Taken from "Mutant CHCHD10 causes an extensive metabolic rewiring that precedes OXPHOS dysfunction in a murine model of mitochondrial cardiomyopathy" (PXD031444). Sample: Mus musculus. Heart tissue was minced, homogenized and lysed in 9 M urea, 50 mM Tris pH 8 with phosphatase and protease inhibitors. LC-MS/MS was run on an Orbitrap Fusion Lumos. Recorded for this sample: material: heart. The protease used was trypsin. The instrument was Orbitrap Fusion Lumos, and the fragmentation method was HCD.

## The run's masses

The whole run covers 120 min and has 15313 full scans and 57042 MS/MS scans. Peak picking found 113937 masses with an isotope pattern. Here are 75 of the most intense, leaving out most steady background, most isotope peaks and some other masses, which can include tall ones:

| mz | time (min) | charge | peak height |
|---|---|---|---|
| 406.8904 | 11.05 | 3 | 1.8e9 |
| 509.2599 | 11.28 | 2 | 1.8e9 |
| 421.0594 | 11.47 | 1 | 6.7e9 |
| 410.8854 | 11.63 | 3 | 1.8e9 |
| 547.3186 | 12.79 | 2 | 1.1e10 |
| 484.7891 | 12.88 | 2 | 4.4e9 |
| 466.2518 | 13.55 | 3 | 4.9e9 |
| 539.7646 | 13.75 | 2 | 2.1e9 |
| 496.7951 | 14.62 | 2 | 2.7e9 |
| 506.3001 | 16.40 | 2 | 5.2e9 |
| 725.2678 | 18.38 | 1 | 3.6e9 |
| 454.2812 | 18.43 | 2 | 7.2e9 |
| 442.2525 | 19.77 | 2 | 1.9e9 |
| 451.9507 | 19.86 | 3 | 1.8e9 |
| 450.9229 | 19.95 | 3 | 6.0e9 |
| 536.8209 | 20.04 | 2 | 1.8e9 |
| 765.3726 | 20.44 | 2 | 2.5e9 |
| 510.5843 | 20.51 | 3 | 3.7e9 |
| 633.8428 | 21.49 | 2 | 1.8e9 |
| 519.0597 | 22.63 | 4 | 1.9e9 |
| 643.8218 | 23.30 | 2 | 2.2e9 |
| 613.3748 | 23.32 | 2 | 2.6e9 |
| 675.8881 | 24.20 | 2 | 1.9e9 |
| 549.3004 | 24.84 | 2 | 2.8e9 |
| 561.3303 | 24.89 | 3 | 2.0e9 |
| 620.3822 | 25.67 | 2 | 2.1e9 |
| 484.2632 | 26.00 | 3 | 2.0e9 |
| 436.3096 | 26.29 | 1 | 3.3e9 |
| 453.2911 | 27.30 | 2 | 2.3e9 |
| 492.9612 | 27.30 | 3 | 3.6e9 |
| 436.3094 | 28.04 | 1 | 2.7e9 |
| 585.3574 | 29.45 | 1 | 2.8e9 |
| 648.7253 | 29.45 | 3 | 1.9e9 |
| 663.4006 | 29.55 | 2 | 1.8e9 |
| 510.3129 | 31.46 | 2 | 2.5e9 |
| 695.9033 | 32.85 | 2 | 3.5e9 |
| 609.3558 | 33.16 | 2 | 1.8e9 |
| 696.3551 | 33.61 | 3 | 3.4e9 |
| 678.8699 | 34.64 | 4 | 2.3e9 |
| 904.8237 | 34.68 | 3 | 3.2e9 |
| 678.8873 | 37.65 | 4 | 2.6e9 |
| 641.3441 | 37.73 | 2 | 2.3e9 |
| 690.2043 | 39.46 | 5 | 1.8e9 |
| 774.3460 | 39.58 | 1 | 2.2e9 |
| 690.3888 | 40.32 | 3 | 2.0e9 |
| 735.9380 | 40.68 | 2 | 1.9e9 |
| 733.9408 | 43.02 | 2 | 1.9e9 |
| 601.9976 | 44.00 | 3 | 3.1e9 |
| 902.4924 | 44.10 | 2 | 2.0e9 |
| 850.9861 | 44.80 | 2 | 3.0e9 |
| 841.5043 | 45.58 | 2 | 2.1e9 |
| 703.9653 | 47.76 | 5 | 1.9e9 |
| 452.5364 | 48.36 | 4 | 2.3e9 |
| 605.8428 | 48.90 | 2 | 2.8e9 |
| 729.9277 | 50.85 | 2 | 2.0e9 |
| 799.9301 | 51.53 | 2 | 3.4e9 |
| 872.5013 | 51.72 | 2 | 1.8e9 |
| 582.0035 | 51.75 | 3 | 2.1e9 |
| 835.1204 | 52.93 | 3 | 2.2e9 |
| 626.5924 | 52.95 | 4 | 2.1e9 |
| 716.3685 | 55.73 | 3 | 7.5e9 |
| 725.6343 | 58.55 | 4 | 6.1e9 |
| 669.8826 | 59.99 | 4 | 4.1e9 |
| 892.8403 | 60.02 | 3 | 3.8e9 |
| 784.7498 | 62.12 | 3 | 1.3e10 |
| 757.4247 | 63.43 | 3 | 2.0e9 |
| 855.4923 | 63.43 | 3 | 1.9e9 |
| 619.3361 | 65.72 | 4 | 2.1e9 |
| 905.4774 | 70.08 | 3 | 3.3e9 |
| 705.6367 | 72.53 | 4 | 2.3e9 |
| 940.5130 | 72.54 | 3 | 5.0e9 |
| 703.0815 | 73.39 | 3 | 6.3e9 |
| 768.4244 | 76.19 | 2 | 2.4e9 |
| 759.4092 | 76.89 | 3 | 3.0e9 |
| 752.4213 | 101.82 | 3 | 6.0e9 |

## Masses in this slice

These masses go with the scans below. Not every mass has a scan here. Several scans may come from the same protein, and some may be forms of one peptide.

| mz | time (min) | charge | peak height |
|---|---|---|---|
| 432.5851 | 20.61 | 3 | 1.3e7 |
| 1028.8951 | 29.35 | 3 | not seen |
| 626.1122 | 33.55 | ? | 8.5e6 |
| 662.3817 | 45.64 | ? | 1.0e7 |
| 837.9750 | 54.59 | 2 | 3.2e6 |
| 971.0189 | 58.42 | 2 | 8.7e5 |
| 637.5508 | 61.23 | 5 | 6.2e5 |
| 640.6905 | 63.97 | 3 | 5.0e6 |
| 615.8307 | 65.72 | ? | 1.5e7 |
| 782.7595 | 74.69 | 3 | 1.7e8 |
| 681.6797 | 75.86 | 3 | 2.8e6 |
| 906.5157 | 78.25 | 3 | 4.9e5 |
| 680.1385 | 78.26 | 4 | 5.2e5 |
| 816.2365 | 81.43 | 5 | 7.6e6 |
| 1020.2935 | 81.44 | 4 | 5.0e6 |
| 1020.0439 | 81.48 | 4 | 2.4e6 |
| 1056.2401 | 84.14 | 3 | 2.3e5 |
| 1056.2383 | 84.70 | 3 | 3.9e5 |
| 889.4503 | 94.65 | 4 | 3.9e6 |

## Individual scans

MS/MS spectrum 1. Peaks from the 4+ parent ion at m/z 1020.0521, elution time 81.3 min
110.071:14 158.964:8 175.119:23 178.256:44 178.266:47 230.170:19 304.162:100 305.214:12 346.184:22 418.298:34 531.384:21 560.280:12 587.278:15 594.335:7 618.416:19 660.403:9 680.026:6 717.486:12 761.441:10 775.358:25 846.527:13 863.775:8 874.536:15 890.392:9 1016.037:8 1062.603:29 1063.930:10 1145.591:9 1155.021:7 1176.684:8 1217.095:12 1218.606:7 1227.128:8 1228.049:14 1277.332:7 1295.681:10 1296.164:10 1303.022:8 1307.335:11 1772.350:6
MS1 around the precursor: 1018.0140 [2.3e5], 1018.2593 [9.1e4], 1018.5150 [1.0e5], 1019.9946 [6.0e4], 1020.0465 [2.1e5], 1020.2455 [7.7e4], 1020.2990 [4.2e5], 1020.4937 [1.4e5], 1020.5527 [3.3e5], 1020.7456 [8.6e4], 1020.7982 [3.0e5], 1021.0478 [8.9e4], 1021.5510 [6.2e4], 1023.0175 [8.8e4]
Peak annotations: 175.12 -> y1 +R; 304.16 -> y2 +E; 587.28 -> y5 +PAD; 775.36 -> y7 +TS; 890.39 -> y8 +D; 863.78 -> y16+++; 418.30 -> b1 +(+304.21)-L; 531.38 -> b2 +I; 618.42 -> b3 +S; 717.49 -> b4 +V; 846.53 -> b5 +E; 1062.60 -> b7 +TD; 110.07 -> Imm-H; 305.21 -> whole tag
Candidates:
1) (+304.21)-LISVETDIVVDHYK(+304.21)EEK(+304.21)FEDTSPADER	strong

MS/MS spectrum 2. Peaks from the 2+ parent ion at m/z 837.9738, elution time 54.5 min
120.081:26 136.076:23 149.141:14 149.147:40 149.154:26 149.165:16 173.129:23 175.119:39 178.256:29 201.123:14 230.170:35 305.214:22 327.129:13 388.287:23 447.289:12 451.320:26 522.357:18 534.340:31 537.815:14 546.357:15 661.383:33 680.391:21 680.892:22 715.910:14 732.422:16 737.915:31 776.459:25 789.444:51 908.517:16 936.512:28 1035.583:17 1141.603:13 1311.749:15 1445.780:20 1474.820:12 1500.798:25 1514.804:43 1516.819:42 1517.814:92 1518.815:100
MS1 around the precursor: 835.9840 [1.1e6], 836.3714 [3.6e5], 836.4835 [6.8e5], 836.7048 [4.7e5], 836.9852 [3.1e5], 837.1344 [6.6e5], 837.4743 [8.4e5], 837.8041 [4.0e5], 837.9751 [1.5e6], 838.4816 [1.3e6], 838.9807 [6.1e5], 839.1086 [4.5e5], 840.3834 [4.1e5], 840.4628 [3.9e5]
Peak annotations: 175.12 -> y1 +R; 534.34 -> y4 +VFI; 1311.75 -> y8; 1474.82 -> y9 +Y; 737.92 -> y9++; 201.12 -> b2 +SL; 1141.60 -> b7; 173.13 -> a2; 120.08 -> Imm-F; 136.08 -> Imm-Y; 305.21 -> whole tag
Candidates:
1) SLYSEK(+304.21)EVFIR	moderate

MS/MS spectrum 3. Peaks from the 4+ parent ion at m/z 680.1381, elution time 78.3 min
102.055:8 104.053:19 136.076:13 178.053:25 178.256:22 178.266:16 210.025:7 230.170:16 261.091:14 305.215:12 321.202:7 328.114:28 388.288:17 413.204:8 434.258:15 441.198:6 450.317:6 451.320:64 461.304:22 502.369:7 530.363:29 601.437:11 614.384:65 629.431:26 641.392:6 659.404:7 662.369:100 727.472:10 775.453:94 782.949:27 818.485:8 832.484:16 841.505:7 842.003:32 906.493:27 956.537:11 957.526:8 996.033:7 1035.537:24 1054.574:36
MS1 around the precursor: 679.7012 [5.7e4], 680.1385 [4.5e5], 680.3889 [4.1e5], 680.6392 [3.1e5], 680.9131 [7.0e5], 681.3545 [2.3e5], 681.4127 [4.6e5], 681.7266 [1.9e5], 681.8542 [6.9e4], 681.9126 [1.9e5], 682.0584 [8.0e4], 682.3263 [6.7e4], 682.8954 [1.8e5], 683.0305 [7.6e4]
Peak annotations: 451.32 -> y1 +K(+304.21); 614.38 -> y2 +Y; 727.47 -> y3 +I; 957.53 -> y5 +DD; 1054.57 -> y6 +P; 842.00 -> y9++ +PK(+304.21)V; 434.26 -> b1 +(+304.21)-E; 662.37 -> b3 +LD; 775.45 -> b4 +I; 906.49 -> b5 +M; 1035.54 -> b6 +E; 782.95 -> b8++ +PK(+304.21); 832.48 -> b9++ +V; 996.03 -> b12++ +PDD; 261.09 -> int(ME); 328.11 -> int(PDD); 441.20 -> int(PDDI); 502.37 -> int(PK(+304.21)-CO); 530.36 -> int(PK(+304.21)); 629.43 -> int(PK(+304.21)V); 641.39 -> int(EPK(+304.21)-H2O); 659.40 -> int(EPK(+304.21)); 841.51 -> int(PK(+304.21)VPD); 956.54 -> int(PK(+304.21)VPDD); 102.06 -> Imm-E; 104.05 -> Imm-M; 136.08 -> Imm-Y; 305.22 -> whole tag
Candidates:
1) (+304.21)-ELDIMEPK(+304.21)VPDDIYK(+304.21)	very strong

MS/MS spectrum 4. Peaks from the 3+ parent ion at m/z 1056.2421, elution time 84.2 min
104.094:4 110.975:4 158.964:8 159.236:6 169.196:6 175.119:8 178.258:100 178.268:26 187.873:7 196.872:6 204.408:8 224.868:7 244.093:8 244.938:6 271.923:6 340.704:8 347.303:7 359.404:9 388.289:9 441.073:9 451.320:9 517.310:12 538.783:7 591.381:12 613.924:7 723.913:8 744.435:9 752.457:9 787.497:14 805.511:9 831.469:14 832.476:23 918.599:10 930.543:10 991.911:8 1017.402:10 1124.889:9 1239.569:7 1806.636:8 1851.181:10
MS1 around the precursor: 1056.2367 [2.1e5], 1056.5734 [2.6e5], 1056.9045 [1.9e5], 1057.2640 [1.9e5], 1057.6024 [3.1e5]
Peak annotations: 175.12 -> y1 +R; 517.31 -> y5; 744.44 -> y7 +NL; 831.47 -> y8 +S; 930.54 -> y9 +V; 591.38 -> b3 +K(+304.21)GT; 805.51 -> b5 +IT; 918.60 -> b6 +I; 787.50 -> b5-H2O
Candidates:
1) K(+304.21)GTITIQDTGIGM(+15.99)TQEELVSNLGTIAR	weak
2) (+304.21)-KGTITIQDTGIGM(+15.99)TQEELVSNLGTIAR	weak
Same sequence; the site is what is uncertain.

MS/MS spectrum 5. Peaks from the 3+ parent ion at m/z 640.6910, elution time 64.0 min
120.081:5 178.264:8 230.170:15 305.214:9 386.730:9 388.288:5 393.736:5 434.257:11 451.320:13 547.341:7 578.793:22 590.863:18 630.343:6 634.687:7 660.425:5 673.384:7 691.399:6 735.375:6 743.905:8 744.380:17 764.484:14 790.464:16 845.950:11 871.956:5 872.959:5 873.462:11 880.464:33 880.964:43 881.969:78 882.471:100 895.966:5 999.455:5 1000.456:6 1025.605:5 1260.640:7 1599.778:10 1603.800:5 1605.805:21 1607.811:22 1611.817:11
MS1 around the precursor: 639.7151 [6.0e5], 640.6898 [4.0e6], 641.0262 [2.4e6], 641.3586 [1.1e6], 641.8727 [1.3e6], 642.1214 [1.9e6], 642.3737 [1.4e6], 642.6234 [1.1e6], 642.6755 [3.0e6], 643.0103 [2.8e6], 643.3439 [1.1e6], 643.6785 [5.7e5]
Peak annotations: 451.32 -> y1 +K(+304.21); 764.48 -> y4 +ALE; 1260.64 -> y9; 743.91 -> y11++ +LI; 434.26 -> b1 +(+304.21)-E; 547.34 -> b2 +L; 660.43 -> b3 +I; 578.79 -> y8-NH3++; 634.69 -> prec-H2O+++; 305.21 -> whole tag
Candidates:
1) (+304.21)-ELISNASDALEK(+304.21) with a sodium ion in place of a proton (+21.982 Da); the site is not settled	weak

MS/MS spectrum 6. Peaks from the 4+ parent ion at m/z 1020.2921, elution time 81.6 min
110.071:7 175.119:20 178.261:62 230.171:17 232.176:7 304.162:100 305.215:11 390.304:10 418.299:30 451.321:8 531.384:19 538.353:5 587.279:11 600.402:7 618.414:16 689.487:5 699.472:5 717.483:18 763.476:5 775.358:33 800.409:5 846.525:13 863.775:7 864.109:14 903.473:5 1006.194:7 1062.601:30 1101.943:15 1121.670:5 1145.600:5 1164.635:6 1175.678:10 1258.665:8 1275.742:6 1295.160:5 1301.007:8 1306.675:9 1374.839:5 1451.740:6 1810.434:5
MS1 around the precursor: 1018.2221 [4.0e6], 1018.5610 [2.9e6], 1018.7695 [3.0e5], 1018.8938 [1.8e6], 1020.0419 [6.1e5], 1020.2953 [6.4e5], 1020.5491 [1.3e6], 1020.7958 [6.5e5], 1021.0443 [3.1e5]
Peak annotations: 175.12 -> y1 +R; 304.16 -> y2 +E; 587.28 -> y5 +PAD; 775.36 -> y7 +TS; 1295.16 -> y16++; 863.78 -> y16+++; 1451.74 -> y19++ +VVD; 418.30 -> b1 +(+304.21)-L; 531.38 -> b2 +I; 618.41 -> b3 +S; 717.48 -> b4 +V; 846.53 -> b5 +E; 1062.60 -> b7 +TD; 1175.68 -> b8 +I; 1258.67 -> b25+++; 600.40 -> b3-H2O; 699.47 -> b4-H2O; 390.30 -> a1; 689.49 -> a4; 110.07 -> Imm-H; 305.22 -> whole tag; 864.11 -> y16+++ iso1
Candidates:
1) (+304.21)-LISVETDIVVDHYK(+304.21)EEK(+304.21)FEDTSPADER via the M+1 peak	strong

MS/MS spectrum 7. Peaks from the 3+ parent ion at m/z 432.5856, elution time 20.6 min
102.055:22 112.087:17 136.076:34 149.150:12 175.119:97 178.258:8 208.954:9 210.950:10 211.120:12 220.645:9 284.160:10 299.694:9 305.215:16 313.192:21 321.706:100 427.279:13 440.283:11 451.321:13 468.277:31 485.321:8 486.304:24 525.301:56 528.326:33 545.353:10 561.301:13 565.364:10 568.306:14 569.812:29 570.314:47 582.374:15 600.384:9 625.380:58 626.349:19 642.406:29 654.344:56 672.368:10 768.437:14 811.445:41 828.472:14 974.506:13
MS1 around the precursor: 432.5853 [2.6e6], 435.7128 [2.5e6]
Peak annotations: 175.12 -> y1 +R; 545.35 -> y4 +TLR; 642.41 -> y5 +P; 321.71 -> y5++; 828.47 -> y7 +GE; 468.28 -> b1 +(+304.21)-Y; 525.30 -> b2 +G; 654.34 -> b3 +E; 427.28 -> y3-NH3; 528.33 -> y4-NH3; 625.38 -> y5-NH3; 313.19 -> y5-NH3++; 811.45 -> y7-NH3; 440.28 -> a1; 626.35 -> a3; 102.06 -> Imm-E; 112.09 -> Imm-R-NH3; 136.08 -> Imm-Y; 305.22 -> whole tag
Candidates:
1) (+304.21)-YGEPTLRR	very strong

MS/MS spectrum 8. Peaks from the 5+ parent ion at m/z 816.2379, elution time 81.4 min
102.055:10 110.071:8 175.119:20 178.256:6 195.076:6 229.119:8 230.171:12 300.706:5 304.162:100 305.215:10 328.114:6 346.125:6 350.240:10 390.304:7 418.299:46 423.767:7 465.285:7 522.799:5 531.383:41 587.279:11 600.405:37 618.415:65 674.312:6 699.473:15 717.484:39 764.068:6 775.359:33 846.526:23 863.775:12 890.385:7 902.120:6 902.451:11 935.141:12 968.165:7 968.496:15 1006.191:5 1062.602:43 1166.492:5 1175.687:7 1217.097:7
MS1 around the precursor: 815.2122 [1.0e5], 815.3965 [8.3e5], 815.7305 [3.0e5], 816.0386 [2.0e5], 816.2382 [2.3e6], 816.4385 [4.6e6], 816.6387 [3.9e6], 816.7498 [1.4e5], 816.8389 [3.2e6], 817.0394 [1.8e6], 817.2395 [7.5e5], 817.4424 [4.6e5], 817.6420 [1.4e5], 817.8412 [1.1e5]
The same neutral mass as scan 1, at another charge and at about the same time. The peaks in common include that scan's b5, b7, y1, y2, y5, y7, y8 and y16+++.
Peak annotations: 175.12 -> y1 +R; 304.16 -> y2 +E; 587.28 -> y5 +PAD; 674.31 -> y6 +S; 775.36 -> y7 +T; 890.39 -> y8 +D; 1166.49 -> y10 +FE; 863.78 -> y16+++; 902.12 -> y17+++ +D; 935.14 -> y18+++ +V; 968.17 -> y19+++ +V; 418.30 -> b1 +(+304.21)-L; 531.38 -> b2 +I; 618.42 -> b3 +S; 717.48 -> b4 +V; 846.53 -> b5 +E; 1062.60 -> b7 +TD; 1175.69 -> b8 +I; 600.41 -> b3-H2O; 699.47 -> b4-H2O; 390.30 -> a1; 229.12 -> int(VE); 328.11 -> int(ETD-H2O); 346.13 -> int(ETD); 102.06 -> Imm-E; 110.07 -> Imm-H; 305.22 -> whole tag; 902.45 -> y17+++ iso1; 968.50 -> y19+++ iso1
Candidates:
1) (+304.21)-LISVETDIVVDHYK(+304.21)EEK(+304.21)FEDTSPADER	very strong

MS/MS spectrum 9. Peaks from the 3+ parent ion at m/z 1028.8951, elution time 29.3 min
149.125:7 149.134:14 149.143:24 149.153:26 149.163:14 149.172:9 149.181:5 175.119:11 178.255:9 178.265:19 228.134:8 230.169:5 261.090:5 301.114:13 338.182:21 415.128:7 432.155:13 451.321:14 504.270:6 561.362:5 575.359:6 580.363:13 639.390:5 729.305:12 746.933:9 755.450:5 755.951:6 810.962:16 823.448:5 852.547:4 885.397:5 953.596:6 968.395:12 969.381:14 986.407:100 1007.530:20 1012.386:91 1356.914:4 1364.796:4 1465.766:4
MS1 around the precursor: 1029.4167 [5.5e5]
Peak annotations: 451.32 -> y1 +K(+304.21); 580.36 -> y2 +E; 823.45 -> y5 +GAD; 1007.53 -> y7 +PS; 504.27 -> y7++; 852.55 -> b2 +(+304.21)-DK(+304.21); 953.60 -> b3 +T; 575.36 -> b5++ +PV; 639.39 -> b6++ +Q; 1364.80 -> b7 +S; 746.93 -> b8++ +Q; 810.96 -> b9++ +Q
Candidates:
1) (+304.21)-DK(+304.21)TPVQSQQPSATTPSGADEK(+304.21)	very strong

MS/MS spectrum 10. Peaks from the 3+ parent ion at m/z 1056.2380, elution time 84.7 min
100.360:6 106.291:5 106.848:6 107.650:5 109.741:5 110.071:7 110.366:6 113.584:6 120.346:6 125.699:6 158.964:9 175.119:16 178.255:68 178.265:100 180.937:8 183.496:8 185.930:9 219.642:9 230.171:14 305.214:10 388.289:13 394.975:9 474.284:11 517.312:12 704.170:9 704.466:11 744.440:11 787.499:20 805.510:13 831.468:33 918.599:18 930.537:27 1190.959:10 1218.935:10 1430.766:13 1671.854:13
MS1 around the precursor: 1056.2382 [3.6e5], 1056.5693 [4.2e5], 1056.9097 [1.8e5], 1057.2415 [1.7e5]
Peak annotations: 175.12 -> y1 +R; 517.31 -> y5; 744.44 -> y7 +NL; 831.47 -> y8 +S; 930.54 -> y9 +V; 704.47 -> b4; 805.51 -> b5 +T; 918.60 -> b6 +I; 787.50 -> b5-H2O; 305.21 -> whole tag
Candidates:
1) K(+304.21)GTITIQDTGIGM(+15.99)TQEELVSNLGTIAR	weak
2) (+304.21)-KGTITIQDTGIGM(+15.99)TQEELVSNLGTIAR	very weak
Same sequence; the site is what is uncertain.

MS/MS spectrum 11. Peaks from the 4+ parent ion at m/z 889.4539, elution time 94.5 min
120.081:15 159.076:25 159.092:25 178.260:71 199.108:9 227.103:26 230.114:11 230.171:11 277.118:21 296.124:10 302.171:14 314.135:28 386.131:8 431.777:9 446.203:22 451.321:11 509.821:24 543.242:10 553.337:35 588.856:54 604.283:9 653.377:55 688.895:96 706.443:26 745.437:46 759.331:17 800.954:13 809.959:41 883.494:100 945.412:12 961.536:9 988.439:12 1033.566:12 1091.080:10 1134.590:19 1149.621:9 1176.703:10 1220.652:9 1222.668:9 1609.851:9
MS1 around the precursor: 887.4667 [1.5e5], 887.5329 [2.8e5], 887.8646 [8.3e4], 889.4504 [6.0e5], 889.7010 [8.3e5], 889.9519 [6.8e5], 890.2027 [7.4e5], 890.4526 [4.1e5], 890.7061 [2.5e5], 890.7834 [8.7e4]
Peak annotations: 451.32 -> y1 +K(+304.21); 706.44 -> y4 +PGT; 431.78 -> y5++ +R; 509.82 -> y7++ +GV; 553.34 -> y8++ +S; 1176.70 -> y9 +A; 588.86 -> y9++; 653.38 -> y10++ +E; 688.90 -> y11++ +A; 745.44 -> y12++ +I; 809.96 -> y13++ +E; 883.49 -> y14++ +F; 961.54 -> y16++ +GV; 1033.57 -> y18++ +GS; 1091.08 -> y19++ +D; 1134.59 -> y20++ +S; 159.08 -> b2 +SA; 230.11 -> b3 +A; 543.24 -> b6 +PES; 988.44 -> b10; 800.95 -> y13-H2O++; 199.11 -> int(PE-CO); 227.10 -> int(PE); 277.12 -> int(FE); 296.12 -> int(PES-H2O); 314.14 -> int(PES); 446.20 -> int(PGYQ); 120.08 -> Imm-F; 159.09 -> Imm-W
Candidates:
1) SAAPESPGYQWLSDGSGVFEIAEASGVRPGTK(+304.21)	very strong

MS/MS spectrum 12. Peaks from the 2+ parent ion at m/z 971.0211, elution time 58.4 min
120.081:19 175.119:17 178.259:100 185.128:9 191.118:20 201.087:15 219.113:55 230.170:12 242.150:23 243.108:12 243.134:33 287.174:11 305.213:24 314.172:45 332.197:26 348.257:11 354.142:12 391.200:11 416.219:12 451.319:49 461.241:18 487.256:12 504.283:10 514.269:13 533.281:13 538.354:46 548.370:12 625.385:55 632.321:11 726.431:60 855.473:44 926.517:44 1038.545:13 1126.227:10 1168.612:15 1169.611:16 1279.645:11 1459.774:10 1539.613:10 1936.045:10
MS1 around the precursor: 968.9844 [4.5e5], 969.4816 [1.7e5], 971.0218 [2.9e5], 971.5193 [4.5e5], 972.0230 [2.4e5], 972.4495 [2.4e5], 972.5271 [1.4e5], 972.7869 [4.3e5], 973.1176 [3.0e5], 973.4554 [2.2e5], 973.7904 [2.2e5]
Peak annotations: 451.32 -> y1 +K(+304.21); 538.35 -> y2 +S; 625.39 -> y3 +S; 726.43 -> y4 +T; 855.47 -> y5 +E; 926.52 -> y6 +A; 1168.61 -> y8 +NQ; 219.11 -> b2 +AF; 332.20 -> b3 +L; 461.24 -> b4 +E; 1279.65 -> y9-NH3; 514.27 -> b5-H2O; 191.12 -> a2; 185.13 -> int(AL); 201.09 -> int(EA); 242.15 -> int(LQ); 243.11 -> int(QN); 243.13 -> int(LE); 314.17 -> int(LEA); 120.08 -> Imm-F; 305.21 -> whole tag; 1169.61 -> y8 iso1
Candidates:
1) AFLEALQNQAETSSK(+304.21)	very strong

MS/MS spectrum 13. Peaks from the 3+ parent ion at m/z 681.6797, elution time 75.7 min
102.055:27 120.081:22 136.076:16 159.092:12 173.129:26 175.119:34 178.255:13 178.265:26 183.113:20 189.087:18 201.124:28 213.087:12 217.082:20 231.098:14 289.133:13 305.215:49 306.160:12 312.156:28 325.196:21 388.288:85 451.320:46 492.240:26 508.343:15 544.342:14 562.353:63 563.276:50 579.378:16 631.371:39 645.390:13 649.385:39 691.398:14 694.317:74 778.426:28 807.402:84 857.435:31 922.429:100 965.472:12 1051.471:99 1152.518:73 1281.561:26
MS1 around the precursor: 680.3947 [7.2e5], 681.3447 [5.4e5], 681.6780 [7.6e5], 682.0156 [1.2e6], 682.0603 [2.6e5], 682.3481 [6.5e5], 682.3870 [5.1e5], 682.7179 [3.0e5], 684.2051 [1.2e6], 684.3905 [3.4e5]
Peak annotations: 175.12 -> y1 +R; 306.16 -> y2 +M; 492.24 -> y3 +W; 563.28 -> y4 +A; 694.32 -> y5 +M; 807.40 -> y6 +L; 922.43 -> y7 +D; 1051.47 -> y8 +E; 1152.52 -> y9 +T; 1281.56 -> y10 +E; 857.44 -> y11++ +K(+304.21); 965.47 -> y13++ +SE; 201.12 -> b2 +LS; 289.13 -> y2-NH3; 183.11 -> b2-H2O; 312.16 -> b3-H2O; 173.13 -> a2; 189.09 -> int(SE-CO); 213.09 -> int(ET-H2O); 217.08 -> int(SE); 231.10 -> int(ET); 544.34 -> int(EK(+304.21)-H2O); 562.35 -> int(EK(+304.21)); 631.37 -> int(SEK(+304.21)-H2O); 649.39 -> int(SEK(+304.21)); 691.40 -> int(EK(+304.21)E); 778.43 -> int(SEK(+304.21)E); 102.06 -> Imm-E; 159.09 -> Imm-W; 305.22 -> whole tag
Candidates:
1) LSEK(+304.21)ETEDLMAWMR	very strong

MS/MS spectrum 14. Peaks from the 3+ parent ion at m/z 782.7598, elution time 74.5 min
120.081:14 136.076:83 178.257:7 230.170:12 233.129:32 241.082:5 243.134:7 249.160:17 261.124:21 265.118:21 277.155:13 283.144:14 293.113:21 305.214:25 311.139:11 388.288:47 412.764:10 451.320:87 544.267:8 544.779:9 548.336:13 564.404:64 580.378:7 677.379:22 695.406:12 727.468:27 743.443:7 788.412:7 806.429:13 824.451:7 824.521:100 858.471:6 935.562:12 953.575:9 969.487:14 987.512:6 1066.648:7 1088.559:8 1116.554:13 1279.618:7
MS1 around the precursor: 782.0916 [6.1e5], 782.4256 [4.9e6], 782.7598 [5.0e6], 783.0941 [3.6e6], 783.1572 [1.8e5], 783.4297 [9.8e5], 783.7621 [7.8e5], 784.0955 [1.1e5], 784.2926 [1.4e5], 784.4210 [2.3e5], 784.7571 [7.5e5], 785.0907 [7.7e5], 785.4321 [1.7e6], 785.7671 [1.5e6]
Peak annotations: no ion series assigned
Candidates: no reliable match

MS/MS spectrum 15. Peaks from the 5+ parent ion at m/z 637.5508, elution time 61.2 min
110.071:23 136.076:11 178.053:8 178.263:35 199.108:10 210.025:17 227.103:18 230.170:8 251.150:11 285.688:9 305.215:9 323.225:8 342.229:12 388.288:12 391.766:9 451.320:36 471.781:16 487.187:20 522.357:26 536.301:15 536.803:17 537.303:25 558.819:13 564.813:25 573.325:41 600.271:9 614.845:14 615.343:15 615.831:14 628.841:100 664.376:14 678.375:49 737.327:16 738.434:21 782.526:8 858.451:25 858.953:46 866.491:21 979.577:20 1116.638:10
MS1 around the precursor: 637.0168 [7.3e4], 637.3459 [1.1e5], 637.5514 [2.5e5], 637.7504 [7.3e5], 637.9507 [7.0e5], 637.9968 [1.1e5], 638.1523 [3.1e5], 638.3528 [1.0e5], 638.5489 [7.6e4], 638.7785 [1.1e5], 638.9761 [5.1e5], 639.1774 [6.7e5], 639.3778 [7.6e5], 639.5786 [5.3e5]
Peak annotations: 451.32 -> y1 +K(+304.21); 522.36 -> y2 +A; 738.43 -> y4 +TD; 866.49 -> y5 +Q; 979.58 -> y6 +L; 1116.64 -> y7 +H; 558.82 -> y7++; 858.45 -> y12++; 285.69 -> b2++ +HK(+304.21); 342.23 -> b3++ +L; 782.53 -> b4 +V; 391.77 -> b4++; 471.78 -> b5++ +C(+57.02); 536.30 -> b6++ +E; 564.81 -> b7++ +G; 628.84 -> b8++ +Q; 678.38 -> b9++ +V; 199.11 -> int(PE-CO); 227.10 -> int(PE); 251.15 -> int(IH); 487.19 -> int(PEME); 600.27 -> int(PEMEI); 737.33 -> int(PEMEIH); 110.07 -> Imm-H; 305.22 -> whole tag; 536.80 -> b6++ iso1; 858.95 -> y12++ iso1
Candidates:
1) HK(+304.21)LVC(+57.02)EGQVLPEMEIHLQTDAK(+304.21)	very strong

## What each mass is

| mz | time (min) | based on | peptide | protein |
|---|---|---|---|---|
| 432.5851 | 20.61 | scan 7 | (+304.21)-YGEPTLRR | Psmd2 |
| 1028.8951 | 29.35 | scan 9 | (+304.21)-DK(+304.21)TPVQSQQPSATTPSGADEK(+304.21) | Psmd2 |
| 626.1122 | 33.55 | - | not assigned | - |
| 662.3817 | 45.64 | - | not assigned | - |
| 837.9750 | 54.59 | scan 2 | SLYSEK(+304.21)EVFIR (uncertain) | Trap1, if the peptide is right |
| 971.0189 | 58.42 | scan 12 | AFLEALQNQAETSSK(+304.21) | Trap1 |
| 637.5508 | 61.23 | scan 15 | HK(+304.21)LVC(+57.02)EGQVLPEMEIHLQTDAK(+304.21) | Trap1 |
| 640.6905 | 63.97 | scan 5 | (+304.21)-ELISNASDALEK(+304.21) with a sodium ion in place of a proton (+21.982 Da); the site is not settled (only a guess) | Trap1, if the peptide is right |
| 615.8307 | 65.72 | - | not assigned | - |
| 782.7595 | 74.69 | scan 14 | not assigned | - |
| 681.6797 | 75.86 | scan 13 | LSEK(+304.21)ETEDLMAWMR | Trap1 |
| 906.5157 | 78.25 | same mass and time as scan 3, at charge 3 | (+304.21)-ELDIMEPK(+304.21)VPDDIYK(+304.21) | Psmd2 |
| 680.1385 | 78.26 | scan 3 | (+304.21)-ELDIMEPK(+304.21)VPDDIYK(+304.21) | Psmd2 |
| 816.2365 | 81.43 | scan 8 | (+304.21)-LISVETDIVVDHYK(+304.21)EEK(+304.21)FEDTSPADER | Trap1 |
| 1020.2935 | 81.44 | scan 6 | (+304.21)-LISVETDIVVDHYK(+304.21)EEK(+304.21)FEDTSPADER via the M+1 peak | Trap1 |
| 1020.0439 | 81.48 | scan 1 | (+304.21)-LISVETDIVVDHYK(+304.21)EEK(+304.21)FEDTSPADER | Trap1 |
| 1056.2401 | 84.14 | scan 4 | K(+304.21)GTITIQDTGIGM(+15.99)TQEELVSNLGTIAR (site uncertain) | Trap1 |
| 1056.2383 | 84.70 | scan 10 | K(+304.21)GTITIQDTGIGM(+15.99)TQEELVSNLGTIAR (site uncertain) | Trap1 |
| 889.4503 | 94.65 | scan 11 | SAAPESPGYQWLSDGSGVFEIAEASGVRPGTK(+304.21) | Trap1 |

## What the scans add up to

- Scans 1, 4, 6, 8, 10, 11, 12, 13 and 15: 6 peptides of Heat shock protein 75 kDa, mitochondrial (Trap1, Q9CQN1). These scans cover residues 131-179, 184-198, 223-254 and 549-589 of its 706 residues. Scans 2 and 5 may belong here too.
- Scans 3, 7 and 9: 3 peptides of 26S proteasome non-ATPase regulatory subunit 2 (Psmd2, Q8VDM4). These scans cover residues 7-27, 336-350 and 681-688 of its 908 residues.